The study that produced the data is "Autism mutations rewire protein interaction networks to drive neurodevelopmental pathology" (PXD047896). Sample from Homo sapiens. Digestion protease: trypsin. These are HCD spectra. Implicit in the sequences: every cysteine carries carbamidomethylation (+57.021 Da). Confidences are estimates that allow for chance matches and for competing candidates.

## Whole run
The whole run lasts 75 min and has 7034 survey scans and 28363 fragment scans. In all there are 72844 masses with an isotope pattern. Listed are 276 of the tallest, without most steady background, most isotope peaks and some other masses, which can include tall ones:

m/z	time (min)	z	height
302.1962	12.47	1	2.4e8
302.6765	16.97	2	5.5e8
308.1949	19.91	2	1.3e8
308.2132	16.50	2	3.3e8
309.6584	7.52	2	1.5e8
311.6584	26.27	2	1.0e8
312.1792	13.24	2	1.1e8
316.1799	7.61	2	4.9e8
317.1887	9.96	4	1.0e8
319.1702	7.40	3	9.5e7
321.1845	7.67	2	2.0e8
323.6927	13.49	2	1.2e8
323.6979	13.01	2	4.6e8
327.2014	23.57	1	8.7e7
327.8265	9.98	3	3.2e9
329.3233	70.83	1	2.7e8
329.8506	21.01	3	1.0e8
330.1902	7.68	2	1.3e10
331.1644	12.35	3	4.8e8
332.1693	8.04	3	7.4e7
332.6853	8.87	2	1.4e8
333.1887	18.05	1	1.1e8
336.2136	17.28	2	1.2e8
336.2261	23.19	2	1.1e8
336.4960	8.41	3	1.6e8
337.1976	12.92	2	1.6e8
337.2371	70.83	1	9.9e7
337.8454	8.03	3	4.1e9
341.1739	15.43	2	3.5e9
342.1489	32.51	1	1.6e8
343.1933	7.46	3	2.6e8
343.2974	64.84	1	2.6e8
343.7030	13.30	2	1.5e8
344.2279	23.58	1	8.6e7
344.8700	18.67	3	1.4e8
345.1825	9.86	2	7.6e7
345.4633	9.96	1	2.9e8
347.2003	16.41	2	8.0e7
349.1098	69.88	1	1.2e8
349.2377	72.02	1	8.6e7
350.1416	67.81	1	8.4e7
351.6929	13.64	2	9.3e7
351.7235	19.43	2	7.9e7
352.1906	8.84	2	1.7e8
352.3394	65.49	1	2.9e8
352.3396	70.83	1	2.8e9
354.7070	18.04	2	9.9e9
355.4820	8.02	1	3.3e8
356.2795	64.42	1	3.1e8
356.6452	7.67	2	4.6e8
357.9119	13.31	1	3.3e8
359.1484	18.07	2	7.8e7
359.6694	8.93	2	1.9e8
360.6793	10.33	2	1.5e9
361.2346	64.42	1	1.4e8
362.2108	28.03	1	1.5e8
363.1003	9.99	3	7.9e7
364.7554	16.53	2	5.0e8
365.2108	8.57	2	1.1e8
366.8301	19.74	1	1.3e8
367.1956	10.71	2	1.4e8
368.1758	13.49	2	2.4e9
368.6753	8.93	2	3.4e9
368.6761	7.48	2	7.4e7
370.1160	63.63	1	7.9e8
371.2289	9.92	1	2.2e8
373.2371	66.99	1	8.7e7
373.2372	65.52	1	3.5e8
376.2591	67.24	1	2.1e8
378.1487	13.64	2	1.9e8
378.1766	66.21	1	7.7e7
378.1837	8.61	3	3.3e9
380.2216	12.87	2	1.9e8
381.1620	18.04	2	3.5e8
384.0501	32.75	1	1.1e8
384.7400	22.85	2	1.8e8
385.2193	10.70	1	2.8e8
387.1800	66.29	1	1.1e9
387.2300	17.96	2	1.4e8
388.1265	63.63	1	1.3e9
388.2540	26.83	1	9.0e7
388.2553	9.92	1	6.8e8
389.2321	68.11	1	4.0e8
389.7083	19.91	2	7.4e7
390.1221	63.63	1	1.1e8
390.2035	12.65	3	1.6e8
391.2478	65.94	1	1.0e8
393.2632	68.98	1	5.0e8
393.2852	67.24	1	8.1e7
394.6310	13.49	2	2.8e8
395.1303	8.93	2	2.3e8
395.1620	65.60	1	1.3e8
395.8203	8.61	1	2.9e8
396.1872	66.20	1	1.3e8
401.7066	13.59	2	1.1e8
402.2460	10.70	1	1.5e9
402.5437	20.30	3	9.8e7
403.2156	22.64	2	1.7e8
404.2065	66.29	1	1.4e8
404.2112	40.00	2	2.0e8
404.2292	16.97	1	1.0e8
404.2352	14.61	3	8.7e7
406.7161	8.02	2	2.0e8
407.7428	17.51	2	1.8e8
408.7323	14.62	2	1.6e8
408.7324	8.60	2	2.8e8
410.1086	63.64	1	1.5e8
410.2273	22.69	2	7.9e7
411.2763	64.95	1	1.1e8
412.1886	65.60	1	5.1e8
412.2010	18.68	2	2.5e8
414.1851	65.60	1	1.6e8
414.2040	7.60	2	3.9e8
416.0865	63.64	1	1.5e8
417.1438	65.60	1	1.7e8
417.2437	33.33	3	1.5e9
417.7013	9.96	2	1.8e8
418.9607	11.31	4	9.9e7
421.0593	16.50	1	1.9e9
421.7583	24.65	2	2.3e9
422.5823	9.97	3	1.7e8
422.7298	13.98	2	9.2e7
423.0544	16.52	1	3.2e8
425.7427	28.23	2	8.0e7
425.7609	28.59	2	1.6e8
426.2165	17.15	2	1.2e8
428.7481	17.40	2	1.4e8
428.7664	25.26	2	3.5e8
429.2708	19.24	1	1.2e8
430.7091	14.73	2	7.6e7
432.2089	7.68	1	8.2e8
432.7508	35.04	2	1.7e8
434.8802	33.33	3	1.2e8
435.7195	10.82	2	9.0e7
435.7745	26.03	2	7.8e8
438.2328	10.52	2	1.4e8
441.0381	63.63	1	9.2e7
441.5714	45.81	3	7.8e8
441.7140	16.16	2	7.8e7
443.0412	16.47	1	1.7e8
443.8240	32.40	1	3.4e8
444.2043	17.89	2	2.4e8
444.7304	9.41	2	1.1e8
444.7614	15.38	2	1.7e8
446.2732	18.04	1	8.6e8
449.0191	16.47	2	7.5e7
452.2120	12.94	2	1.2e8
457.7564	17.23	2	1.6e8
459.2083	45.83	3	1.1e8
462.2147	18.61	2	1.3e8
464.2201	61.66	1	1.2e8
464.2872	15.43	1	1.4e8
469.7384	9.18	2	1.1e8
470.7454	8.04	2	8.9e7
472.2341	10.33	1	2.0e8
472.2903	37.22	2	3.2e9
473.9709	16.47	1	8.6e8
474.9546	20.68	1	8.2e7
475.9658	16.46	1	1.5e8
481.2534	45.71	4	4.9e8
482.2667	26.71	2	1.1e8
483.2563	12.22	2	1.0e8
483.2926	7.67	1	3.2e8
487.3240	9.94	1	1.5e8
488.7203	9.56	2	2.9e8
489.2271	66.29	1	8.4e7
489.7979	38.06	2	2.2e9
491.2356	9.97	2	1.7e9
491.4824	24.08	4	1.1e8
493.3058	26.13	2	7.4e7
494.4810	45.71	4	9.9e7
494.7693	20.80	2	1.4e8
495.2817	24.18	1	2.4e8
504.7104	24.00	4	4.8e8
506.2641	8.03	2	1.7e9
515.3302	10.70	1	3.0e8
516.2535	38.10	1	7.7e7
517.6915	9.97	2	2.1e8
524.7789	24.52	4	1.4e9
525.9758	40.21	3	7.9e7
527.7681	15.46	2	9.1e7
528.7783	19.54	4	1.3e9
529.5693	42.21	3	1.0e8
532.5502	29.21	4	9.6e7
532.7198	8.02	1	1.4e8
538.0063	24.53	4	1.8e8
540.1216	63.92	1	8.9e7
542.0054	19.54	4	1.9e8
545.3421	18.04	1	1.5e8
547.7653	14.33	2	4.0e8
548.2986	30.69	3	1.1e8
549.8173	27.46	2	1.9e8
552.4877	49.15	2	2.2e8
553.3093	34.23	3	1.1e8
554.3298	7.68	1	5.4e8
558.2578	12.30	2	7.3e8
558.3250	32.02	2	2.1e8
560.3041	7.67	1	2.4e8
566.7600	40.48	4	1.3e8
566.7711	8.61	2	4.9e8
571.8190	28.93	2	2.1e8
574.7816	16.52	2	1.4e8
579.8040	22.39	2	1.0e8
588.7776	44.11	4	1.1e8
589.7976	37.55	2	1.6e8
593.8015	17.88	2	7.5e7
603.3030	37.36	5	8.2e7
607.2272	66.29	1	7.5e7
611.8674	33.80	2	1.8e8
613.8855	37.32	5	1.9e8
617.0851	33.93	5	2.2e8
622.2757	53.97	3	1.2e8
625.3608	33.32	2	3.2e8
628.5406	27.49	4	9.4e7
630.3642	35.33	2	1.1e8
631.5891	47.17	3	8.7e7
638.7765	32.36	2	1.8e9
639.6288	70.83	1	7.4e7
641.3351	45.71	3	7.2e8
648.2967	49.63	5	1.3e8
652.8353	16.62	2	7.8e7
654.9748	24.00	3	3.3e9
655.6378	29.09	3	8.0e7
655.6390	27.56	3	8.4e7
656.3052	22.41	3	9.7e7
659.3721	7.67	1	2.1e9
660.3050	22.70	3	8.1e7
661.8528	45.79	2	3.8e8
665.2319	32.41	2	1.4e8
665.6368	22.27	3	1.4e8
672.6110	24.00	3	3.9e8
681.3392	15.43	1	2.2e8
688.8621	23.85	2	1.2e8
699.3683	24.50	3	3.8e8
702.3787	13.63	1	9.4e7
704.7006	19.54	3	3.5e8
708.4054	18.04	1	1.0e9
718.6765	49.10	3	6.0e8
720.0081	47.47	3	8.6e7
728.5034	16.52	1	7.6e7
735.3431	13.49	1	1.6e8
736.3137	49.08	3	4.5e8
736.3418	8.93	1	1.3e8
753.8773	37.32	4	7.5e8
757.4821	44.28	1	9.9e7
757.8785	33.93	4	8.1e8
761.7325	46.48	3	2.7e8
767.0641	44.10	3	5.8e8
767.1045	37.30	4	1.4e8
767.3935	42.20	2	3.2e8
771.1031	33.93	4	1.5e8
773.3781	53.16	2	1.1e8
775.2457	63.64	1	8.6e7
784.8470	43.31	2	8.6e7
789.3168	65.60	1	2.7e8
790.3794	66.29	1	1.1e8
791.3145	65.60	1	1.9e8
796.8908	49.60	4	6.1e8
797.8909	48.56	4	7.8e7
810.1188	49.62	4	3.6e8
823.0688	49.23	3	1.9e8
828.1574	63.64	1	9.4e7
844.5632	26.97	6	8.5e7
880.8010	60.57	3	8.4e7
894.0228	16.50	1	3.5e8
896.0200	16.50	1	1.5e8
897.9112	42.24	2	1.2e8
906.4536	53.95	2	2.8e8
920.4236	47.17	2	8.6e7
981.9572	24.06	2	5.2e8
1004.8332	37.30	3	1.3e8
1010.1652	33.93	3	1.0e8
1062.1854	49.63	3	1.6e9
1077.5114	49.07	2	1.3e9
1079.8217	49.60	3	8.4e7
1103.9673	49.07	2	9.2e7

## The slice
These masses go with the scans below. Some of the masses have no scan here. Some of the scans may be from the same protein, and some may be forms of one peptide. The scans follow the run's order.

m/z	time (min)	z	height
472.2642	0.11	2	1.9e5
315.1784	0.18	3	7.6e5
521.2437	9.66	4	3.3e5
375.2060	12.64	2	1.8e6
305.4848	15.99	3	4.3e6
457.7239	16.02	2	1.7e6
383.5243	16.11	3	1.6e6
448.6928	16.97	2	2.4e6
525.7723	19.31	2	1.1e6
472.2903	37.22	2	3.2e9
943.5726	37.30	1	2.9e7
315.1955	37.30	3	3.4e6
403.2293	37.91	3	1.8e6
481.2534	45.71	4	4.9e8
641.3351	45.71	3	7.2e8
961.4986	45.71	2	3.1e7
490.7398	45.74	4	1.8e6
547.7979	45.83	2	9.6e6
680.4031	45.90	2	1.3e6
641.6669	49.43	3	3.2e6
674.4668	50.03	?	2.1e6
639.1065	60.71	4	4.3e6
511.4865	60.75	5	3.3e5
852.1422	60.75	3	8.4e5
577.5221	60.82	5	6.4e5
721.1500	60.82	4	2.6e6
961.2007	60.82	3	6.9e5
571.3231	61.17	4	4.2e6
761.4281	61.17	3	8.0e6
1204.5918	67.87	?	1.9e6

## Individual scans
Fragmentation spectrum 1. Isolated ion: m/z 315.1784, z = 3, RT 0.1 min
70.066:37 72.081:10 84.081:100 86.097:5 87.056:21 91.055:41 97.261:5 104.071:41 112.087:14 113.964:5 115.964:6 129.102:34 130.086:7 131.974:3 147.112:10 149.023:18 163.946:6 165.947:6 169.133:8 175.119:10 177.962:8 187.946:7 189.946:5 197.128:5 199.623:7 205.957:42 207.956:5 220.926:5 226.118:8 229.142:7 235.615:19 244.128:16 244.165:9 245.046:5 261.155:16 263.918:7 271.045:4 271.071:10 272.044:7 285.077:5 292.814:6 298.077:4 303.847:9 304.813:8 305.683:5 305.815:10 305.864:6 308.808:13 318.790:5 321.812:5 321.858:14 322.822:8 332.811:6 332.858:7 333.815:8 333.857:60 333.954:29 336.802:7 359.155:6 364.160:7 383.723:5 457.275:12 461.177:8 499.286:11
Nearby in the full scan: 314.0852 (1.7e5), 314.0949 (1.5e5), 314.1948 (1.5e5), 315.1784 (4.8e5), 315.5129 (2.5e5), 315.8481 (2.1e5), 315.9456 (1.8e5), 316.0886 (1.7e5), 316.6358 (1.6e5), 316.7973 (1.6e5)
What it could be: {"KDKDPVNK": "fairly high"}
Protein: Small ribosomal subunit protein eS25 (RPS25, P62851)
Assigned peaks: {"70.066": "imm P", "72.081": "imm V", "84.081": "imm K-NH3", "87.056": "imm N", "129.102": "y1-H2O", "130.086": "y1-NH3", "147.112": "y1", "226.118": "b2-H2O", "229.142": "y4 2+", "235.615": "b4-NH3 2+", "244.128": "b2", "261.155": "y2", "457.275": "y4"}

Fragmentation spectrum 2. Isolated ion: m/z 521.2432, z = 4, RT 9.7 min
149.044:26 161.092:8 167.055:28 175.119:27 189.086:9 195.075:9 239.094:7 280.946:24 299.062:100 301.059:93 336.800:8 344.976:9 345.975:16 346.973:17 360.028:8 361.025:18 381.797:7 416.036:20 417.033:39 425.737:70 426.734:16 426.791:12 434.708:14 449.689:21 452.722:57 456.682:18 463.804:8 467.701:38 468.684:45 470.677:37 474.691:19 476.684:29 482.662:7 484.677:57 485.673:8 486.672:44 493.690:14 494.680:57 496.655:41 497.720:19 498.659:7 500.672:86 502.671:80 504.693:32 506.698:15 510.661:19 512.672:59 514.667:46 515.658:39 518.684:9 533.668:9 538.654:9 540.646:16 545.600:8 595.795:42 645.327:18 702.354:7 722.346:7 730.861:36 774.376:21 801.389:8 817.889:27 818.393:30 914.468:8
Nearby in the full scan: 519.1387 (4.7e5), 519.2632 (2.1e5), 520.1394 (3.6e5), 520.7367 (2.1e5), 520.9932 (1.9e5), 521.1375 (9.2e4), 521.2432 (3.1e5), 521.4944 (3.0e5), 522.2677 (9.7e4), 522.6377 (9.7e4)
What it could be: {"EESTSSGNVSNRKDETNAR isolated at M+1": "fairly high"}
Protein: Transcription elongation factor A protein 1 (TCEA1, P23193)
Assigned peaks: {"175.119": "y1", "545.600": "y15 3+", "595.795": "y10 2+", "645.327": "y11 2+", "702.354": "y12 2+", "722.346": "y13-NH3 2+", "730.861": "y13 2+", "774.376": "y14 2+", "817.889": "y15 2+", "818.393": "y15 2+ isotope"}

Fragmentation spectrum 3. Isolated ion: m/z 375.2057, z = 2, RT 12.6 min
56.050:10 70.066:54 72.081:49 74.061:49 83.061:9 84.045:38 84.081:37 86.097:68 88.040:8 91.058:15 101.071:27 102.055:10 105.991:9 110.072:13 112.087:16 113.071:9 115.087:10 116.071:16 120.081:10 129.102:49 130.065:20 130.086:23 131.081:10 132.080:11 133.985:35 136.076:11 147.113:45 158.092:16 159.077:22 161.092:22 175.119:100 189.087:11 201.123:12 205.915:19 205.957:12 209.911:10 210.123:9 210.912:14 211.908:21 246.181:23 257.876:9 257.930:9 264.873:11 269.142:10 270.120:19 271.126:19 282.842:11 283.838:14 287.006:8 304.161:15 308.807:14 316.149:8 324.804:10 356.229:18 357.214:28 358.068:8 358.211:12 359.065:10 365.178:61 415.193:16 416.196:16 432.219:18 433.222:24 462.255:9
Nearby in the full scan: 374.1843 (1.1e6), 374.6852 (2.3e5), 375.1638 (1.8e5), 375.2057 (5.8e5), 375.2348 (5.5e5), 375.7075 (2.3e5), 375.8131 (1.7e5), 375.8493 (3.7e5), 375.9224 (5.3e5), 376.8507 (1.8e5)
What it could be: {"TSVTDVK": "low"}
Protein: Nucleoporin SEH1 (SEH1L, Q96EE3), if the peptide is right
Assigned peaks: {"72.081": "imm V", "74.061": "a1", "84.081": "imm K-NH3", "88.040": "imm D", "129.102": "y1-H2O", "130.086": "y1-NH3", "147.113": "y1", "161.092": "a2", "189.087": "b2", "246.181": "y2", "462.255": "y4"}

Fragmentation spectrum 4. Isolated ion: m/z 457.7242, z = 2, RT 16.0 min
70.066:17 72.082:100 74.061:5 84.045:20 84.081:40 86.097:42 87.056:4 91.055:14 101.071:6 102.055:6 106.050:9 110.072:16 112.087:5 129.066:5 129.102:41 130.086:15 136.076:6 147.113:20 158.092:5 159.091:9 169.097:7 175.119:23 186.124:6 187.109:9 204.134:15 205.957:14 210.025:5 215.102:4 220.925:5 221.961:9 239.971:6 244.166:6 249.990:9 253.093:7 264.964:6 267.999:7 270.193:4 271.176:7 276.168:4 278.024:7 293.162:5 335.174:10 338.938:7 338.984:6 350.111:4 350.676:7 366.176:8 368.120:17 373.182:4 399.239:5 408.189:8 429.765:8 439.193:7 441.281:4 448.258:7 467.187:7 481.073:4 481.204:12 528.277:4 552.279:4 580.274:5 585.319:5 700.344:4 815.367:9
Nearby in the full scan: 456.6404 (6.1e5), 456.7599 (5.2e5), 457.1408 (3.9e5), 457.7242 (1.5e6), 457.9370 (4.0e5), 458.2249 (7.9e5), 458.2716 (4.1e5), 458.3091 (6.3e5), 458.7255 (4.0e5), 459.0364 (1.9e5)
What it could be: {"VDDHLMGK": "high"}
Protein: Luc7-like protein 3 (LUC7L3, O95232)
Assigned peaks: {"72.082": "imm V", "84.081": "imm K-NH3", "86.097": "imm L/I", "110.072": "imm H", "129.102": "y1-H2O", "130.086": "y1-NH3", "147.113": "y1", "186.124": "y2-H2O", "187.109": "a2", "204.134": "y2", "215.102": "b2", "253.093": "int(DH)", "293.162": "y5 2+", "335.174": "y3", "350.676": "y6 2+", "366.176": "int(DHL)", "368.120": "int(DDH)", "408.189": "y7 2+", "439.193": "a4", "448.258": "y4", "467.187": "b4", "481.204": "int(DDHL)", "552.279": "a5", "580.274": "b5", "585.319": "y5", "700.344": "y6", "815.367": "y7"}

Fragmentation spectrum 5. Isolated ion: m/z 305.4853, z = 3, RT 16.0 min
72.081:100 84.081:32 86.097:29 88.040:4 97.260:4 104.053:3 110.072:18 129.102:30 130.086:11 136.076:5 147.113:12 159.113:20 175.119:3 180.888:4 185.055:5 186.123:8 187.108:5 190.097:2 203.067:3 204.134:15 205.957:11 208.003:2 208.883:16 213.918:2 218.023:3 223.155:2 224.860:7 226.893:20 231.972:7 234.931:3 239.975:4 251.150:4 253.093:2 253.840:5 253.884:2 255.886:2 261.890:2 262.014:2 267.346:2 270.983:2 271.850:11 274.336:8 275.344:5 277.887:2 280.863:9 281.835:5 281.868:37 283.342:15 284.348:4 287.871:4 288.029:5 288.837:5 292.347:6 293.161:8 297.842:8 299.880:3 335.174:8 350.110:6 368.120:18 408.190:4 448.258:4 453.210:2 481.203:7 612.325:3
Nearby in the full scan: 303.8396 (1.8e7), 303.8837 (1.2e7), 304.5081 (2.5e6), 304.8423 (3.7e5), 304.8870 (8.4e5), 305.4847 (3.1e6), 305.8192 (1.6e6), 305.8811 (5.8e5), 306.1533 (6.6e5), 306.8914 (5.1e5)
Same neutral mass as scan 4, in a different charge state and at about the same time. The peaks in common include scan 4's y1, y2, y3, y4, y5 2+ and y7 2+.
What it could be: {"VDDHLMGK": "high"}
Protein: Luc7-like protein 3 (LUC7L3, O95232)
Assigned peaks: {"72.081": "imm V", "84.081": "imm K-NH3", "86.097": "imm L/I", "88.040": "imm D", "104.053": "imm M", "110.072": "imm H", "129.102": "y1-H2O", "130.086": "y1-NH3", "147.113": "y1", "186.123": "y2-H2O", "187.108": "a2", "204.134": "y2", "293.161": "y5 2+", "335.174": "y3", "368.120": "int(DDH)", "408.190": "y7 2+", "448.258": "y4", "481.203": "int(DDHL)"}

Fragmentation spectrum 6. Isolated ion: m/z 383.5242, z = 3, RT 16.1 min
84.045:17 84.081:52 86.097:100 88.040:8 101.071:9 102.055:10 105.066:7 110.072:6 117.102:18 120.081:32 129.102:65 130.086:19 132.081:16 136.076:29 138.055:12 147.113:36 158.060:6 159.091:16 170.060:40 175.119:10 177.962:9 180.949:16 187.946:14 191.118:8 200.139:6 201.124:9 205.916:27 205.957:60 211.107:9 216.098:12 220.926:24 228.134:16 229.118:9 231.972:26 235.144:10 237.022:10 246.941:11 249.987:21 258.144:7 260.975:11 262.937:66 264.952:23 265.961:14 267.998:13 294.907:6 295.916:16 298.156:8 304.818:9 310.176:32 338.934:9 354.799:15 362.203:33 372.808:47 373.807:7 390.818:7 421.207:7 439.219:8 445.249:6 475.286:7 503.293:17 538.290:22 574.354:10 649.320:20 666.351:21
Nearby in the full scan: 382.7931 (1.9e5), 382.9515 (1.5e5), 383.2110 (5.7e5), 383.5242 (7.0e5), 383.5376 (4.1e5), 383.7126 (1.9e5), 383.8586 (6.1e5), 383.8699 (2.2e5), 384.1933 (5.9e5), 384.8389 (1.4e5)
What it could be: {"WKDEDISQK": "fairly high"}
Protein: Holocytochrome c-type synthase (HCCS, P53701)
Assigned peaks: {"84.045": "imm E-H2O", "84.081": "imm K-NH3", "86.097": "imm L/I", "88.040": "imm D", "101.071": "imm Q", "102.055": "imm E", "129.102": "y1-H2O", "130.086": "y1-NH3", "147.113": "y1", "159.091": "imm W", "258.144": "y2-NH3", "298.156": "b2-NH3", "362.203": "y3", "475.286": "y4"}

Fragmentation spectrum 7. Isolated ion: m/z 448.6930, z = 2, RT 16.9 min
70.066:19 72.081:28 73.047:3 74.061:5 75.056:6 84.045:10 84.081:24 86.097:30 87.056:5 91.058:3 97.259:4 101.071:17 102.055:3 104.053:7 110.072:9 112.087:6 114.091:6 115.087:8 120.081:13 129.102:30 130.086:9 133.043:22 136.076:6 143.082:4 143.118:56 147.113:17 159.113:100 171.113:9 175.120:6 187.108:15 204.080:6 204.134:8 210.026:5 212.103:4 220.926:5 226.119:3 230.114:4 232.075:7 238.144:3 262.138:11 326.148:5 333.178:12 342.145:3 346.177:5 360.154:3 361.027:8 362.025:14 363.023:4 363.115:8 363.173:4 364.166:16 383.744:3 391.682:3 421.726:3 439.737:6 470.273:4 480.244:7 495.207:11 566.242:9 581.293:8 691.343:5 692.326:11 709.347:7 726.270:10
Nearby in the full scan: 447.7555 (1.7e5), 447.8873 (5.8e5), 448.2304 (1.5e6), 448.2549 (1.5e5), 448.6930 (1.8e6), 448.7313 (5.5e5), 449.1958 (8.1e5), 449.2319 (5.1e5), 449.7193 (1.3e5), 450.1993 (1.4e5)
What it could be: {"GICAMCGK": "high"}
Protein: Cysteine-rich PDZ-binding protein (CRIPT, Q9P021)
Assigned peaks: {"84.081": "imm K-NH3", "86.097": "imm L/I", "104.053": "imm M", "129.102": "y1-H2O", "130.086": "y1-NH3", "133.043": "imm C(cam)", "143.118": "a2", "147.113": "y1", "171.113": "b2", "187.108": "y2-NH3", "204.134": "y2", "363.115": "int(CAM)", "364.166": "y3", "495.207": "y4", "566.242": "y5", "726.270": "y6"}

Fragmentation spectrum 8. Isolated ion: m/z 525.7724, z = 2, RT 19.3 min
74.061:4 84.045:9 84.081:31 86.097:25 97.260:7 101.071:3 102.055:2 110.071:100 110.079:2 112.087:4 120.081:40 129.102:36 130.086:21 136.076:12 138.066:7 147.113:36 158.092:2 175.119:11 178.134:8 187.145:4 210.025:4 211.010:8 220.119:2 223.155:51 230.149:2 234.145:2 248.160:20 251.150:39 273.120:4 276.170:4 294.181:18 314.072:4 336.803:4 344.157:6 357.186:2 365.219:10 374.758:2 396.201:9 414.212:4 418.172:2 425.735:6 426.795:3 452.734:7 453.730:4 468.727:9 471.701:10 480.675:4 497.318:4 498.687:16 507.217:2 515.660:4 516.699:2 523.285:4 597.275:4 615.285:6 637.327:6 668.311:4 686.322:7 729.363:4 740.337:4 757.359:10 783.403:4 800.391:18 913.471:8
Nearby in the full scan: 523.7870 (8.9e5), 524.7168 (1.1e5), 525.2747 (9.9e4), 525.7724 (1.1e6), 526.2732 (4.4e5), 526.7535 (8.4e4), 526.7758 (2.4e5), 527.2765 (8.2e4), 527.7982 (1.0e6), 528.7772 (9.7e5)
What it could be: {"HLYNSAAFK": "high"}
Protein: Interferon-related developmental regulator 1 (IFRD1, O00458)
Assigned peaks: {"84.081": "imm K-NH3", "86.097": "imm L/I", "110.071": "imm H", "120.081": "imm F", "129.102": "y1-H2O", "130.086": "y1-NH3", "136.076": "imm Y", "147.113": "y1", "223.155": "a2", "251.150": "b2", "273.120": "int(NSA)", "276.170": "y2-H2O", "294.181": "y2", "344.157": "int(NSAA)", "365.219": "y3", "396.201": "b3-H2O", "414.212": "b3", "523.285": "y5", "597.275": "b5-H2O", "615.285": "b5", "637.327": "y6", "668.311": "b6-H2O", "686.322": "b6", "729.363": "a7", "740.337": "b7-NH3", "757.359": "b7", "800.391": "y7", "913.471": "y8"}

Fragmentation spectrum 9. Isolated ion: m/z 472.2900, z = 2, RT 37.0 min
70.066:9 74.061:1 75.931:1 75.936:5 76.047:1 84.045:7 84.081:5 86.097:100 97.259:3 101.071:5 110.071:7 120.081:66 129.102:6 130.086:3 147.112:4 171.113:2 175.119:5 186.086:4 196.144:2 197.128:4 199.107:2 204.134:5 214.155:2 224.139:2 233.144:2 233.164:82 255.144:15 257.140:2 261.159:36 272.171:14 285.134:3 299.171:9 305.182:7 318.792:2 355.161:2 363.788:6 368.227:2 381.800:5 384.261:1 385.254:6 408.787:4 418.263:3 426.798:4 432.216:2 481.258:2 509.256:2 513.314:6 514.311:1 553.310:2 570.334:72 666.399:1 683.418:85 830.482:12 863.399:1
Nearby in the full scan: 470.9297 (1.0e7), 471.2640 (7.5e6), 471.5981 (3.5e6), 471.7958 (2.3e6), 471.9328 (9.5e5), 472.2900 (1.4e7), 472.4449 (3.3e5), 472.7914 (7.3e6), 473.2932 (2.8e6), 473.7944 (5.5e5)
What it could be: {"LFIGQIPR": "high"}
Protein: CUGBP Elav-like family member 4 (CELF4, Q9BZC1)
Assigned peaks: {"70.066": "imm P", "84.045": "imm Q-NH3", "86.097": "imm L/I", "101.071": "imm Q", "120.081": "imm F", "171.113": "int(IG)", "175.119": "y1", "186.086": "int(GQ)", "233.164": "a2", "255.144": "y2-NH3", "261.159": "b2", "272.171": "y2", "299.171": "int(IGQ)", "368.227": "y3-NH3", "385.254": "y3", "513.314": "y4", "553.310": "y5-NH3", "570.334": "y5", "683.418": "y6", "830.482": "y7"}

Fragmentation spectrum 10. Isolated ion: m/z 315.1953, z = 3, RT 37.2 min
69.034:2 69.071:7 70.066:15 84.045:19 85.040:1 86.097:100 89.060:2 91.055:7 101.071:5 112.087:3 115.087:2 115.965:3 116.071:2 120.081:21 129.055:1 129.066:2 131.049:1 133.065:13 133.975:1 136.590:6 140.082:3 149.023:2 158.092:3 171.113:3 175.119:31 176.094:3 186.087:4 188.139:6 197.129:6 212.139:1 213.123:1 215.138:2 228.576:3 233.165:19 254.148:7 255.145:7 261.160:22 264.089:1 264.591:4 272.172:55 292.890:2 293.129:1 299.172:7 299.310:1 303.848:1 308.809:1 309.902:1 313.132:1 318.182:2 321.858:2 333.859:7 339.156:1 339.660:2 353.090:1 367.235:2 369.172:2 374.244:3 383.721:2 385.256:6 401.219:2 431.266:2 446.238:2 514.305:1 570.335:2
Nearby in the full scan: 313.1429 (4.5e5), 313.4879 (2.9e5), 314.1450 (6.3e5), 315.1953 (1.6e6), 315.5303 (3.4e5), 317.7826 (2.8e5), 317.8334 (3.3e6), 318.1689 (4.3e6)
The same neutral mass as scan 9, at another charge and at about the same time. Shared peaks include scan 9's b2, y1, y2, y3 and y5.
What it could be: {"LFIGQIPR": "high"}
Protein: CUGBP Elav-like family member 4 (CELF4, Q9BZC1)
Assigned peaks: {"70.066": "imm P", "84.045": "imm Q-NH3", "86.097": "imm L/I", "101.071": "imm Q", "112.087": "imm R-NH3", "120.081": "imm F", "136.590": "y2 2+", "158.092": "y1-NH3", "171.113": "int(IG)", "175.119": "y1", "186.087": "int(GQ)", "233.165": "a2", "255.145": "y2-NH3", "261.160": "b2", "272.172": "y2", "299.172": "int(IGQ)", "318.182": "int(FIG)", "374.244": "b3", "385.256": "y3", "431.266": "b4", "446.238": "int(FIGQ)", "570.335": "y5"}

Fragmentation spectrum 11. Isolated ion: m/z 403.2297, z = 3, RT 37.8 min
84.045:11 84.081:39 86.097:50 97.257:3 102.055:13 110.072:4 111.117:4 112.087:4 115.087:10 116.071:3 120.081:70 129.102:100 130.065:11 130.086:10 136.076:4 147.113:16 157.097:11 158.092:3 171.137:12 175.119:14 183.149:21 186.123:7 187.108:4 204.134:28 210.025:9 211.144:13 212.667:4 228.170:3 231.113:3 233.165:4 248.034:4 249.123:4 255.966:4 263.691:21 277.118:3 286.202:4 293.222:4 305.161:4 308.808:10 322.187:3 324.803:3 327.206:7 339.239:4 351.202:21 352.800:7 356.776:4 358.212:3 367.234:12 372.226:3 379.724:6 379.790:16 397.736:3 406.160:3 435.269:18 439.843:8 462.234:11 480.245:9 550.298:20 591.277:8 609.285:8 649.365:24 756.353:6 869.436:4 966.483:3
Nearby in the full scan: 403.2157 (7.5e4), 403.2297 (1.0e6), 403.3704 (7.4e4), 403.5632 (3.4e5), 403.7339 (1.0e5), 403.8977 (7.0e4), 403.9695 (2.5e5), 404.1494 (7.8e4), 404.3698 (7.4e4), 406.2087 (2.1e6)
What it could be: {"LKPLFEEFGK": "high"}
Protein: CUGBP Elav-like family member 4 (CELF4, Q9BZC1)
Assigned peaks: {"84.045": "imm E-H2O", "84.081": "imm K-NH3", "86.097": "imm L/I", "102.055": "imm E", "120.081": "imm F", "129.102": "y1-H2O", "130.086": "y1-NH3", "147.113": "y1", "186.123": "y2-H2O", "187.108": "y2-NH3", "204.134": "y2", "339.239": "b3", "351.202": "y3", "358.212": "int(PLF)", "406.160": "int(FEE)", "462.234": "y4-H2O", "480.245": "y4", "591.277": "y5-H2O", "609.285": "y5", "756.353": "y6", "869.436": "y7", "966.483": "y8"}

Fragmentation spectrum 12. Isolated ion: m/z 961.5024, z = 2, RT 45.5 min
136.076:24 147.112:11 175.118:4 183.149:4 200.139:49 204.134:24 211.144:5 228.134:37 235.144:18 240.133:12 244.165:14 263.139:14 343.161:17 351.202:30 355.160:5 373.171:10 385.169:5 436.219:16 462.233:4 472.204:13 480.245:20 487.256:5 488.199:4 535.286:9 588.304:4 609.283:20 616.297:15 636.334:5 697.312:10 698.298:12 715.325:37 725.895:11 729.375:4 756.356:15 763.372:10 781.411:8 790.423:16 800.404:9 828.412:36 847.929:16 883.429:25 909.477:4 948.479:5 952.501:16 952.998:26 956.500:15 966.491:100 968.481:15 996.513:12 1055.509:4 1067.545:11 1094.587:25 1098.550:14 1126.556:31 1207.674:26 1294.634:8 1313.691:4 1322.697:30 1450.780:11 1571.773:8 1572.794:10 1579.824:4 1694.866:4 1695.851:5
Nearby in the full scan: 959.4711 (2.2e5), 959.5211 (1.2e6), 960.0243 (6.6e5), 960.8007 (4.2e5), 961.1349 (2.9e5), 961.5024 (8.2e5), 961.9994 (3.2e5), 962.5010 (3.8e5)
Relative to scan 11, this peptide measures about 714.32 Da heavier. Shared peaks include scan 11's y1, y2, y3, y4, y5, y6 and y8.
What it could be: {"NLDEKDLKPLFEEFGK": "high"}
Protein: CUGBP Elav-like family member 4 (CELF4, Q9BZC1)
Assigned peaks: {"147.112": "y1", "183.149": "int(PL-CO)", "200.139": "a2", "204.134": "y2", "211.144": "int(PL)", "228.134": "b2", "343.161": "b3", "351.202": "y3", "355.160": "int(DEK-H2O)", "373.171": "int(DEK)", "462.233": "y4-H2O", "472.204": "b4", "480.245": "y4", "487.256": "int(PLFE)", "488.199": "int(DEKD)", "609.283": "y5", "616.297": "int(PLFEE)", "697.312": "b6-H2O", "698.298": "b6-NH3", "715.325": "b6", "725.895": "y12 2+", "756.356": "y6", "781.411": "y13-H2O 2+", "790.423": "y13 2+", "828.412": "b7", "847.929": "y14 2+", "948.479": "y8-H2O", "952.501": "p-H2O 2+", "952.998": "p-NH3 2+", "956.500": "b8", "966.491": "y8", "1094.587": "y9", "1207.674": "y10", "1313.691": "b11", "1322.697": "y11", "1450.780": "y12", "1571.773": "b13", "1579.824": "y13", "1694.866": "y14"}

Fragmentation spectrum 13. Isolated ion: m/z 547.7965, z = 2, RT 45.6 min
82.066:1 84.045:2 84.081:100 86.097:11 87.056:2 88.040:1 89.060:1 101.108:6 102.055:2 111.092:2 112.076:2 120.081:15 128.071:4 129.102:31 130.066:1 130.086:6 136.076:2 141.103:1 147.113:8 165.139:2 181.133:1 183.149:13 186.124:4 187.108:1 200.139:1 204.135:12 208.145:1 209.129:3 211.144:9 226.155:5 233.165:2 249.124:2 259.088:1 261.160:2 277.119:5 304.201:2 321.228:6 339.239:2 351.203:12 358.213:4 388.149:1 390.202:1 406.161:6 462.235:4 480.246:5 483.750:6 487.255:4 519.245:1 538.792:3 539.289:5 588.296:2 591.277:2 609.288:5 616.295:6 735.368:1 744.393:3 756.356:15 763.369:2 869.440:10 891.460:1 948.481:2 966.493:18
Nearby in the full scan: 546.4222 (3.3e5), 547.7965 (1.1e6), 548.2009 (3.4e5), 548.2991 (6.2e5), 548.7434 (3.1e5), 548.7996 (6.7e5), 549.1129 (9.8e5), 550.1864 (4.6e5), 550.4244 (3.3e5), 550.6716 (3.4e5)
Against scan 11, this peptide measures about 113.09 Da lighter. The peaks in common include that scan's y1, y2, y3, y4, y5, y6, y7 and y8. Shifted by that mass: that scan's b3 to 226.155 (b2 here).
What it could be: {"KPLFEEFGK": "high"}
Protein: CUGBP Elav-like family member 4 (CELF4, Q9BZC1)
Assigned peaks: {"84.045": "imm E-H2O", "84.081": "imm K-NH3", "86.097": "imm L/I", "101.108": "a1", "102.055": "imm E", "120.081": "imm F", "129.102": "y1-H2O", "130.086": "y1-NH3", "147.113": "y1", "183.149": "int(PL-CO)", "186.124": "y2-H2O", "187.108": "y2-NH3", "204.135": "y2", "208.145": "b2-H2O", "209.129": "b2-NH3", "211.144": "int(PL)", "226.155": "b2", "233.165": "int(LF-CO)", "249.124": "int(FE-CO)", "261.160": "int(LF)", "277.119": "int(FE)", "321.228": "b3-H2O", "339.239": "b3", "351.203": "y3", "358.213": "int(PLF)", "388.149": "int(FEE-H2O)", "390.202": "int(LFE)", "406.161": "int(FEE)", "462.235": "y4-H2O", "480.246": "y4", "483.750": "y8 2+", "487.255": "int(PLFE)", "519.245": "int(LFEE)", "538.792": "p-H2O 2+", "539.289": "p-NH3 2+", "591.277": "y5-H2O", "609.288": "y5", "616.295": "int(PLFEE)", "744.393": "b6", "756.356": "y6", "763.369": "int(PLFEEF)", "869.440": "y7", "891.460": "b7", "948.481": "b8", "966.493": "y8"}

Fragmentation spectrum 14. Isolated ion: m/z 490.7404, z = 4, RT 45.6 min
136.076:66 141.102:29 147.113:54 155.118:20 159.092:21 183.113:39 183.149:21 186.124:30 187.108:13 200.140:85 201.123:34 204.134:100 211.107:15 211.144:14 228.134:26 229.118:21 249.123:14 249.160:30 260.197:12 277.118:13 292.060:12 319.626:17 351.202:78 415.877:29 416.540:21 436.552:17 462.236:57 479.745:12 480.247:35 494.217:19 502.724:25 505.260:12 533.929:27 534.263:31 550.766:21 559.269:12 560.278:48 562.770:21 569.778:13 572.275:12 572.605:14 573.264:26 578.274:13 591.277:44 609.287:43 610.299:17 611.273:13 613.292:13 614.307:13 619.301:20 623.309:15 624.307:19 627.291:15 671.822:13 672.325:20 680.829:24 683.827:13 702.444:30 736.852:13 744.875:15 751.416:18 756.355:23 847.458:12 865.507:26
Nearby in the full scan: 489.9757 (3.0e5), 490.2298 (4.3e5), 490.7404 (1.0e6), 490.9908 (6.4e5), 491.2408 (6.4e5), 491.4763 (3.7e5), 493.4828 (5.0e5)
What it could be: not identified

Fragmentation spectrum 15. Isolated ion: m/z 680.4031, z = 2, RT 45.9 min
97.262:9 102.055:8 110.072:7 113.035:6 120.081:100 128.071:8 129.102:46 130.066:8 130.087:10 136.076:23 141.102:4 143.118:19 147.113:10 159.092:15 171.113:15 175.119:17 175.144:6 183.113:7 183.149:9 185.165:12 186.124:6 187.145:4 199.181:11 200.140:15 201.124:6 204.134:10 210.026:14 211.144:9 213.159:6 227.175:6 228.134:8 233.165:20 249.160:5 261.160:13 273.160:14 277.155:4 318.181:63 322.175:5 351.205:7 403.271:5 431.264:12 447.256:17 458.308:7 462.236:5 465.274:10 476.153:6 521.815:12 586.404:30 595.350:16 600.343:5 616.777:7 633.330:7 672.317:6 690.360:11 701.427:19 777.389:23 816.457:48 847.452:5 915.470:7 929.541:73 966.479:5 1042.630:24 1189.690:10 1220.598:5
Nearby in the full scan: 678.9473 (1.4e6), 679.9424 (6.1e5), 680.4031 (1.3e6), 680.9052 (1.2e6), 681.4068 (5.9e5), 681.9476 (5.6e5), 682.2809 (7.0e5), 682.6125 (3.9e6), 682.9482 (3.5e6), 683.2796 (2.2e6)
What it could be: {"GLFIIDDKGILR": "high"}
Protein: Peroxiredoxin-1 (PRDX1, Q06830) (or a close relative)
Assigned peaks: {"120.081": "imm F", "143.118": "a2", "171.113": "b2", "175.119": "y1", "186.124": "int(KG)", "199.181": "int(II-CO)", "227.175": "int(II)", "233.165": "int(LF-CO)", "261.160": "int(LF)", "318.181": "b3", "403.271": "a4", "431.264": "b4", "458.308": "y4", "465.274": "y8 2+", "521.815": "y9 2+", "586.404": "y5", "595.350": "y10 2+", "701.427": "y6", "816.457": "y7", "929.541": "y8", "1042.630": "y9", "1189.690": "y10"}

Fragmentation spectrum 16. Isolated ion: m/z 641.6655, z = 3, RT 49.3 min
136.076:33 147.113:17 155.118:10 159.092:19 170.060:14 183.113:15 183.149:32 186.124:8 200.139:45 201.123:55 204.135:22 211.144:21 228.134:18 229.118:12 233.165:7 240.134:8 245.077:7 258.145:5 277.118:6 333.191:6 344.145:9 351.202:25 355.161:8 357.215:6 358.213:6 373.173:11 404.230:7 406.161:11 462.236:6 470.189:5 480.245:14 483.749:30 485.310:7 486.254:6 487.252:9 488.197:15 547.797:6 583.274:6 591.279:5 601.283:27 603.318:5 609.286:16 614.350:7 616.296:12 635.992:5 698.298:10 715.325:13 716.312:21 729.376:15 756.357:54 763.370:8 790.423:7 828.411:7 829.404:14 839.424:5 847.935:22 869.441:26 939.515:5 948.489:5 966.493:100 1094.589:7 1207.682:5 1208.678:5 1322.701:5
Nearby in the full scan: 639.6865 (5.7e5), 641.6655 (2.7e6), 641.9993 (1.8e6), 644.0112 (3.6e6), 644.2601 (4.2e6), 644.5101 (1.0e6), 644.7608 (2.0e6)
Compared with scan 12, this peptide measures about 0.98 Da heavier. The peaks in common include that scan's y5, y6, y8, y9, y10, y11, y13 2+ and y14 2+. Moved by the same mass: scan 12's b2 to 229.118, b3 to 344.145, b6 to 716.312.
What it could be: {"N[Deamidated]LDEKDLKPLFEEFGK": "fairly high", "NLDEKDLKPLFEEFGK isolated at M+1": "very low"}
Protein: CUGBP Elav-like family member 4 (CELF4, Q9BZC1)
Assigned peaks (first sequence): {"147.113": "y1", "183.149": "int(PL-CO)", "186.124": "y2-H2O", "201.123": "a2", "204.135": "y2", "211.144": "int(PL)", "229.118": "b2", "240.134": "int(EK-H2O)", "245.077": "int(DE)", "258.145": "int(EK)", "277.118": "int(FE)", "333.191": "y3-H2O", "344.145": "b3", "351.202": "y3", "355.161": "int(DEK-H2O)", "357.215": "int(KDL)", "358.213": "int(PLF)", "373.173": "int(DEK)", "406.161": "int(FEE)", "462.236": "y4-H2O", "480.245": "y4", "483.749": "y8 2+", "485.310": "int(KDLK)", "486.254": "int(LDEK)", "487.252": "int(PLFE)", "488.197": "int(DEKD)", "547.797": "y9 2+", "583.274": "b5-H2O", "591.279": "y5-H2O", "601.283": "b5", "603.318": "y15 3+", "609.286": "y5", "616.296": "int(PLFEE)", "635.992": "p-NH3 3+", "698.298": "b6-H2O", "716.312": "b6", "756.357": "y6", "763.370": "int(PLFEEF)", "790.423": "y13 2+", "839.424": "y14-NH3 2+", "847.935": "y14 2+", "869.441": "y7", "948.489": "y8-H2O", "966.493": "y8", "1094.589": "y9", "1207.682": "y10", "1208.678": "y10 isotope", "1322.701": "y11"}

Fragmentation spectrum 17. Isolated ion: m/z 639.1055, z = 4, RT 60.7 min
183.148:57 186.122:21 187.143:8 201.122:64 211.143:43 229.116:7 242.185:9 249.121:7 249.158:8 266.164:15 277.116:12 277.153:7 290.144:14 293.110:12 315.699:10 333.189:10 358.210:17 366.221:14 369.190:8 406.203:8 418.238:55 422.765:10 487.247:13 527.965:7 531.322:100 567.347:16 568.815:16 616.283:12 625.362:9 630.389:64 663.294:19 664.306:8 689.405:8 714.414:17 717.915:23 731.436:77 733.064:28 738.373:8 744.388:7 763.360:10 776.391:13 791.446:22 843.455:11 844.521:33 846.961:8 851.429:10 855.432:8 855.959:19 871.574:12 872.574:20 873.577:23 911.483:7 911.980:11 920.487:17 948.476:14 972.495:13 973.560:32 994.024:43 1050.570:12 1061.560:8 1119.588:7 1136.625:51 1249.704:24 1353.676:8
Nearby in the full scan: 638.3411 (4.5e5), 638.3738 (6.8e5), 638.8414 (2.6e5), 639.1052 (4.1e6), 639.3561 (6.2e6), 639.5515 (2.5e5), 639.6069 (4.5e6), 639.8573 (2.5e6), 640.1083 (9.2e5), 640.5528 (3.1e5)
What it could be: {"DLKPLFEEFGKIYELTVLKDR": "high"}
Protein: CUGBP Elav-like family member 4 (CELF4, Q9BZC1)
Assigned peaks: {"183.148": "int(PL-CO)", "186.122": "int(GK)", "201.122": "a2", "211.143": "int(PL)", "229.116": "b2", "242.185": "int(LK)", "249.121": "int(FE-CO)", "249.158": "int(IY-CO)", "266.164": "y4 2+", "277.116": "int(FE)", "277.153": "int(IY)", "290.144": "y2", "293.110": "int(YE)", "315.699": "y5 2+", "333.189": "int(FGK)", "358.210": "int(PLF)", "366.221": "y6 2+", "418.238": "y3", "422.765": "y7 2+", "527.965": "y13 3+", "531.322": "y4", "567.347": "b5", "568.815": "y9 2+", "625.362": "y10 2+", "630.389": "y5", "689.405": "y11 2+", "714.414": "b6", "717.915": "y12 2+", "731.436": "y6", "733.064": "y18 3+", "763.360": "int(PLFEEF)", "791.446": "y13 2+", "843.455": "b7", "844.521": "y7", "846.961": "y14-H2O 2+", "855.432": "b14 2+", "855.959": "y14 2+", "911.483": "y15-H2O 2+", "911.980": "b15 2+", "920.487": "y15 2+", "972.495": "b8", "973.560": "y8", "994.024": "y16 2+", "1050.570": "y17 2+", "1119.588": "y9-NH3", "1136.625": "y9", "1249.704": "y10"}

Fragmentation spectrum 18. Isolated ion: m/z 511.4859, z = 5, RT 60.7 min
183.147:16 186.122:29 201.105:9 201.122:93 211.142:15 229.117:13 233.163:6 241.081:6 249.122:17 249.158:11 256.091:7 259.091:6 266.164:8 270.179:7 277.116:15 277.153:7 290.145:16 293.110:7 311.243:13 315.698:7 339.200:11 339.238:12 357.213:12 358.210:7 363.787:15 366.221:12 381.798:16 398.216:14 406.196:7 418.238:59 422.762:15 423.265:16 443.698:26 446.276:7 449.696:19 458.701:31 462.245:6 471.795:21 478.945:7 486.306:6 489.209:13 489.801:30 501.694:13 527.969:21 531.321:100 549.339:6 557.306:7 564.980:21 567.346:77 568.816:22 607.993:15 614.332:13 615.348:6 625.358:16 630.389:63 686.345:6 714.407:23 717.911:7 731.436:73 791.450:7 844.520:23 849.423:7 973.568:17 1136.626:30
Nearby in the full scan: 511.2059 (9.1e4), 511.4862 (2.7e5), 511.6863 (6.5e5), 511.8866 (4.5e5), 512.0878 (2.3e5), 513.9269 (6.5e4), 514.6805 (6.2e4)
The same neutral mass as scan 17, at another charge and at about the same time. Recurring here: that scan's y7 2+, y8, y9, y9 2+, y10 2+, y12 2+, y13 2+ and y13 3+.
What it could be: {"DLKPLFEEFGKIYELTVLKDR": "high"}
Protein: CUGBP Elav-like family member 4 (CELF4, Q9BZC1)
Assigned peaks: {"183.147": "int(PL-CO)", "186.122": "int(GK)", "201.122": "a2", "211.142": "int(PL)", "229.117": "b2", "241.081": "int(EE-H2O)", "249.122": "int(FE-CO)", "249.158": "int(IY-CO)", "259.091": "int(EE)", "266.164": "y4 2+", "277.116": "int(FE)", "277.153": "int(IY)", "290.145": "y2", "293.110": "int(YE)", "315.698": "y5 2+", "339.200": "b3-H2O", "339.238": "int(LKP)", "357.213": "b3", "358.210": "int(PLF)", "366.221": "y6 2+", "406.196": "int(IYE)", "418.238": "y3", "422.762": "y7 2+", "446.276": "int(FGKI)", "478.945": "y12 3+", "486.306": "int(KPLF)", "527.969": "y13 3+", "531.321": "y4", "549.339": "b5-H2O", "567.346": "b5", "568.816": "y9 2+", "625.358": "y10 2+", "630.389": "y5", "714.407": "b6", "717.911": "y12 2+", "731.436": "y6", "791.450": "y13 2+", "844.520": "y7", "973.568": "y8", "1136.626": "y9"}

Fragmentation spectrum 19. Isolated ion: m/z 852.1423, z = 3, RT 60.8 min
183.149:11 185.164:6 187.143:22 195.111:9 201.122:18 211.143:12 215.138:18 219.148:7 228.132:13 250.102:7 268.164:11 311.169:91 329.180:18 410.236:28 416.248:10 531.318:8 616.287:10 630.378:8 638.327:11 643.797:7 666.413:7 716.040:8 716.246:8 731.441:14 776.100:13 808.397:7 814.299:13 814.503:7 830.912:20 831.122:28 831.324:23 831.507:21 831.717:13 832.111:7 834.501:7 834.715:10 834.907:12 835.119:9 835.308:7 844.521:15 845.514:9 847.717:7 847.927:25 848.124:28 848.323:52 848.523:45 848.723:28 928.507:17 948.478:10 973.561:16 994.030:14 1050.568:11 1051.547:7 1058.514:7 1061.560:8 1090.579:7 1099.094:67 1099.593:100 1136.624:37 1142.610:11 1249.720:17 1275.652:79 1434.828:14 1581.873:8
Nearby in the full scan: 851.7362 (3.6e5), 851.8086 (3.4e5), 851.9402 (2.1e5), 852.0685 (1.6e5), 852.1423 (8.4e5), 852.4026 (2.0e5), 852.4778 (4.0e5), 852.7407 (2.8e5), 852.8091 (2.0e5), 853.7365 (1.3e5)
What it could be: {"DLKPLFEEFGKIYELTVLKDR isolated at M+1": "fairly high"}
Protein: CUGBP Elav-like family member 4 (CELF4, Q9BZC1)
Assigned peaks: {"201.122": "a2", "531.318": "y4", "731.441": "y6", "844.521": "y7", "973.561": "y8", "994.030": "y16 2+", "1050.568": "y17 2+", "1090.579": "y18-NH3 2+", "1099.094": "y18 2+", "1099.593": "y18 2+ isotope", "1136.624": "y9", "1249.720": "y10", "1434.828": "y12", "1581.873": "y13"}

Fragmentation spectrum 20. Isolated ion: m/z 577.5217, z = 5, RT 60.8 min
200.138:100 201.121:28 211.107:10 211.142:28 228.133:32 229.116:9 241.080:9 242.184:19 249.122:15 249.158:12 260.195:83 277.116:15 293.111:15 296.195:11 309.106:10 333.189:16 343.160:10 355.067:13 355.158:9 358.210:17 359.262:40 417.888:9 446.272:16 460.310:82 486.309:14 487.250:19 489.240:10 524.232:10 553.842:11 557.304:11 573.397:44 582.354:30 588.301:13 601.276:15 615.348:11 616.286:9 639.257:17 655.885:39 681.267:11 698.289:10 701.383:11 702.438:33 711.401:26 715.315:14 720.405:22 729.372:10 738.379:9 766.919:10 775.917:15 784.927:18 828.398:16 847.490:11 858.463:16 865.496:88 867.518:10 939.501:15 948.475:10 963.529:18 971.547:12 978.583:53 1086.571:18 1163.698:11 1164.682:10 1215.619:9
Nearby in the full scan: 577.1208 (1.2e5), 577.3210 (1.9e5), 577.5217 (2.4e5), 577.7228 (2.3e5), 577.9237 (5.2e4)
What it could be: {"NLDEKDLKPLFEEFGKIYELTVLK isolated at M+2": "high"}
Protein: CUGBP Elav-like family member 4 (CELF4, Q9BZC1)
Assigned peaks: {"200.138": "a2", "201.121": "int(TV)", "211.107": "b2-NH3", "211.142": "int(PL)", "228.133": "b2", "229.116": "int(LD)", "242.184": "y2-H2O", "249.122": "int(FE-CO)", "260.195": "y2", "277.116": "int(FE)", "293.111": "int(YE)", "333.189": "int(FGK)", "343.160": "b3", "358.210": "int(PLF)", "359.262": "y3", "446.272": "int(FGKI)", "460.310": "y4", "487.250": "int(PLFE)", "553.842": "y9 2+", "573.397": "y5", "582.354": "y10 2+", "655.885": "y11 2+", "698.289": "b6-NH3", "702.438": "y6", "711.401": "y12-H2O 2+", "715.315": "b6", "720.405": "y12 2+", "775.917": "y13-H2O 2+", "784.927": "y13 2+", "828.398": "b7", "847.490": "y7-H2O", "858.463": "y14 2+", "865.496": "y7", "963.529": "y16 2+", "978.583": "y8", "1163.698": "y10"}

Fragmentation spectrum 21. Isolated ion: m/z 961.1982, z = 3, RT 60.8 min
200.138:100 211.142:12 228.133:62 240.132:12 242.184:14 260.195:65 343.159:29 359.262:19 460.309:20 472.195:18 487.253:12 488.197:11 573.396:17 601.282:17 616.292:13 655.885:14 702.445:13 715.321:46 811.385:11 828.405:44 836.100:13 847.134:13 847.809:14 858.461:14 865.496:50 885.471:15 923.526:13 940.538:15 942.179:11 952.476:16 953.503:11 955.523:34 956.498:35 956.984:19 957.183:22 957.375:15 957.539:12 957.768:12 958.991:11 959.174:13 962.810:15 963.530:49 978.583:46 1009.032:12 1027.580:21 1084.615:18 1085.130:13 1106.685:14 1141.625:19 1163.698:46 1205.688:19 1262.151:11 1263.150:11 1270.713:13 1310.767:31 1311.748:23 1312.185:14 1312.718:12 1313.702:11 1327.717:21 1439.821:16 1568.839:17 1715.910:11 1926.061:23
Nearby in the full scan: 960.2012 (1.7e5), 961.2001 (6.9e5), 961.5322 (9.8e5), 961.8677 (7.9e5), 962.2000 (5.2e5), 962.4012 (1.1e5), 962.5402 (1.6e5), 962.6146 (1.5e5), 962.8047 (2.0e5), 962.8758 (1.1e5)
Relative to scan 12, this peptide measures about 959.58 Da heavier. Shared peaks include that scan's b2, b3, b4, b6, b7, b8 and b11. Shifted by that mass: that scan's y1 to 1106.685 (y9 here), y2 to 1163.698 (y10 here), y3 to 1310.767 (y11 here), y4 to 1439.821 (y12 here), y5 to 1568.839 (y13 here).
What it could be: {"NLDEKDLKPLFEEFGKIYELTVLK": "fairly high"}
Protein: CUGBP Elav-like family member 4 (CELF4, Q9BZC1)
Assigned peaks: {"200.138": "a2", "211.142": "int(PL)", "228.133": "b2", "242.184": "y2-H2O", "260.195": "y2", "343.159": "b3", "359.262": "y3", "460.309": "y4", "472.195": "b4", "487.253": "int(PLFE)", "488.197": "int(DEKD)", "573.396": "y5", "616.292": "int(PLFEE)", "655.885": "y11 2+", "702.445": "y6", "715.321": "b6", "811.385": "b7-NH3", "828.405": "b7", "847.134": "y21 3+", "858.461": "y14 2+", "865.496": "y7", "952.476": "b16 2+", "955.523": "p-NH3 3+", "956.498": "b8", "963.530": "y16 2+", "978.583": "y8", "1009.032": "b17 2+", "1027.580": "y17 2+", "1106.685": "y9", "1141.625": "y19 2+", "1163.698": "y10", "1205.688": "y20 2+", "1262.151": "b21 2+", "1310.767": "y11", "1313.702": "b11", "1327.717": "y22 2+", "1439.821": "y12", "1568.839": "y13", "1715.910": "y14", "1926.061": "y16"}

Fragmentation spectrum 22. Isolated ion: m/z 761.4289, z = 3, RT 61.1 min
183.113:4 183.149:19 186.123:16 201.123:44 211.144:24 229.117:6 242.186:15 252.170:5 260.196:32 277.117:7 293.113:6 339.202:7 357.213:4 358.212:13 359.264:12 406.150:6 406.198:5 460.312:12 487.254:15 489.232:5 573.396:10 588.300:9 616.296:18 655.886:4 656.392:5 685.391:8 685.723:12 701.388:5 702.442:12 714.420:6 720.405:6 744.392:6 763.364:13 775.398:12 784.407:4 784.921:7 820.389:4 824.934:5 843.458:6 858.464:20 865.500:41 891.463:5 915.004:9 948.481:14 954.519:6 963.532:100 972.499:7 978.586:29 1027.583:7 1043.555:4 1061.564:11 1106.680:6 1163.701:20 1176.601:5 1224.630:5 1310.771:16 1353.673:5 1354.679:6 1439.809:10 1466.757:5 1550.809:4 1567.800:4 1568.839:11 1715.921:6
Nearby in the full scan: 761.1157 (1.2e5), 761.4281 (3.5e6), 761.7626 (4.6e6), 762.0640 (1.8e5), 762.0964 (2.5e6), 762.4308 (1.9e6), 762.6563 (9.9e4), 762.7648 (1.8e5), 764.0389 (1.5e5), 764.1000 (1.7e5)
Relative to scan 17, the neutral mass is about 271.13 Da lighter. Recurring here: that scan's b2, b6, b7 and b8. Shifted by that mass: that scan's y4 to 260.196 (y2 here), y5 to 359.264 (y3 here), y6 to 460.312 (y4 here), y7 to 573.396 (y5 here), y8 to 702.442 (y6 here).
What it could be: {"DLKPLFEEFGKIYELTVLK": "high"}
Protein: CUGBP Elav-like family member 4 (CELF4, Q9BZC1)
Assigned peaks: {"183.149": "int(PL-CO)", "186.123": "int(GK)", "201.123": "a2", "211.144": "int(PL)", "229.117": "b2", "242.186": "y2-H2O", "260.196": "y2", "277.117": "int(FE)", "293.113": "int(YE)", "339.202": "b3-H2O", "357.213": "b3", "358.212": "int(PLF)", "359.264": "y3", "406.198": "int(IYE)", "460.312": "y4", "487.254": "int(PLFE)", "573.396": "y5", "616.296": "int(PLFEE)", "655.886": "y11 2+", "656.392": "y11 2+ isotope", "685.391": "y17 3+", "685.723": "y17 3+ isotope", "702.442": "y6", "714.420": "b6", "720.405": "y12 2+", "763.364": "int(PLFEEF)", "843.458": "b7", "858.464": "y14 2+", "865.500": "y7", "915.004": "y15 2+", "954.519": "y16-H2O 2+", "963.532": "y16 2+", "972.499": "b8", "978.586": "y8", "1027.583": "y17 2+", "1106.680": "y9", "1163.701": "y10", "1176.601": "b10", "1310.771": "y11", "1439.809": "y12", "1568.839": "y13", "1715.921": "y14"}

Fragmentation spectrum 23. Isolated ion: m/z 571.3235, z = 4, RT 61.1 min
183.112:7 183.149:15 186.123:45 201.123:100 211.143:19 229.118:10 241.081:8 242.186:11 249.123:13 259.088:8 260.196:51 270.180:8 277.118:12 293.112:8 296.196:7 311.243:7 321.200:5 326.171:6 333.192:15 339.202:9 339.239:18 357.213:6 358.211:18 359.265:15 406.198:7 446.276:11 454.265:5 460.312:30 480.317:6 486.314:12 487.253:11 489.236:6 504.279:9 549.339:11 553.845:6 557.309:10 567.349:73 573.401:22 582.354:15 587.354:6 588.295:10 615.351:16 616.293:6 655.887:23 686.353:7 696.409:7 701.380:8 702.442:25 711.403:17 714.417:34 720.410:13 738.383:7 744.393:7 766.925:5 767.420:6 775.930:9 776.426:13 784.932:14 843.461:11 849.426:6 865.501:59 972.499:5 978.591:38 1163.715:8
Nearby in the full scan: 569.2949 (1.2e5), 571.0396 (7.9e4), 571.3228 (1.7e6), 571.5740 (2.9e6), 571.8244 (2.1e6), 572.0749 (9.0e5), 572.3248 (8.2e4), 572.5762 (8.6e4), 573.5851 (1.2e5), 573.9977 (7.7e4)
The same neutral mass as scan 22, in a different charge state and at about the same time. Shared peaks include scan 22's y3, y4, y5, y6, y7, y8, y11 2+ and y12 2+.
What it could be: {"DLKPLFEEFGKIYELTVLK": "high"}
Protein: CUGBP Elav-like family member 4 (CELF4, Q9BZC1)
Assigned peaks: {"183.149": "int(PL-CO)", "186.123": "int(GK)", "201.123": "a2", "211.143": "int(PL)", "229.118": "b2", "242.186": "y2-H2O", "249.123": "int(FE-CO)", "260.196": "y2", "277.118": "int(FE)", "293.112": "int(YE)", "333.192": "int(FGK)", "339.202": "b3-H2O", "339.239": "int(LKP)", "357.213": "b3", "358.211": "int(PLF)", "359.265": "y3", "406.198": "int(IYE)", "446.276": "int(FGKI)", "454.265": "b4", "460.312": "y4", "487.253": "int(PLFE)", "549.339": "b5-H2O", "553.845": "y9 2+", "567.349": "b5", "573.401": "y5", "582.354": "y10 2+", "616.293": "int(PLFEE)", "655.887": "y11 2+", "696.409": "b6-H2O", "702.442": "y6", "711.403": "y12-H2O 2+", "714.417": "b6", "720.410": "y12 2+", "775.930": "y13-H2O 2+", "776.426": "y13-NH3 2+", "784.932": "y13 2+", "843.461": "b7", "865.501": "y7", "972.499": "b8", "978.591": "y8"}

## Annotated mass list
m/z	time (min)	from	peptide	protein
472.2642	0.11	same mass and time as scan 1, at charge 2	KDKDPVNK	RPS25
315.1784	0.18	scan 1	KDKDPVNK	RPS25
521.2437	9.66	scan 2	EESTSSGNVSNRKDETNAR isolated at M+1	TCEA1
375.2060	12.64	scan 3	TSVTDVK (only a guess)	SEH1L, if the peptide is right
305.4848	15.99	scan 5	VDDHLMGK	LUC7L3
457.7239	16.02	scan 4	VDDHLMGK	LUC7L3
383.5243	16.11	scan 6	WKDEDISQK	HCCS
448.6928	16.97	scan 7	GICAMCGK	CRIPT
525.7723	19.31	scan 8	HLYNSAAFK	IFRD1
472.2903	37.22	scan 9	LFIGQIPR	CELF4
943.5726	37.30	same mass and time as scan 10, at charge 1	LFIGQIPR	CELF4
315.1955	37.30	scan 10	LFIGQIPR	CELF4
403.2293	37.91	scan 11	LKPLFEEFGK	CELF4
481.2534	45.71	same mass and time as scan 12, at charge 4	NLDEKDLKPLFEEFGK	CELF4
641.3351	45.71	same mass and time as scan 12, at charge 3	NLDEKDLKPLFEEFGK	CELF4
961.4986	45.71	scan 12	NLDEKDLKPLFEEFGK	CELF4
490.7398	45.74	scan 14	no label	-
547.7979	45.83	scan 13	KPLFEEFGK	CELF4
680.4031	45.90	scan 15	GLFIIDDKGILR	PRDX1 (or a close relative)
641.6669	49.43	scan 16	N[Deamidated]LDEKDLKPLFEEFGK	CELF4
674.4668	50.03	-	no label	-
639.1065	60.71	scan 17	DLKPLFEEFGKIYELTVLKDR	CELF4
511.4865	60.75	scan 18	DLKPLFEEFGKIYELTVLKDR	CELF4
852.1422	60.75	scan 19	DLKPLFEEFGKIYELTVLKDR isolated at M+1	CELF4
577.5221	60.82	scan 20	NLDEKDLKPLFEEFGKIYELTVLK isolated at M+2	CELF4
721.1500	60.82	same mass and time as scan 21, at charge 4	NLDEKDLKPLFEEFGKIYELTVLK	CELF4
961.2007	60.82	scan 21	NLDEKDLKPLFEEFGKIYELTVLK	CELF4
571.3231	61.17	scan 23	DLKPLFEEFGKIYELTVLK	CELF4
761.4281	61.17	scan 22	DLKPLFEEFGKIYELTVLK	CELF4
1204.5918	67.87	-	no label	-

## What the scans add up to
- Scans 9, 10, 11, 12, 13, 16, 17, 18, 19, 20, 21, 22 and 23: 7 peptides of CUGBP Elav-like family member 4 (CELF4, Q9BZC1). These scans cover residues 56-89 of its 486 residues.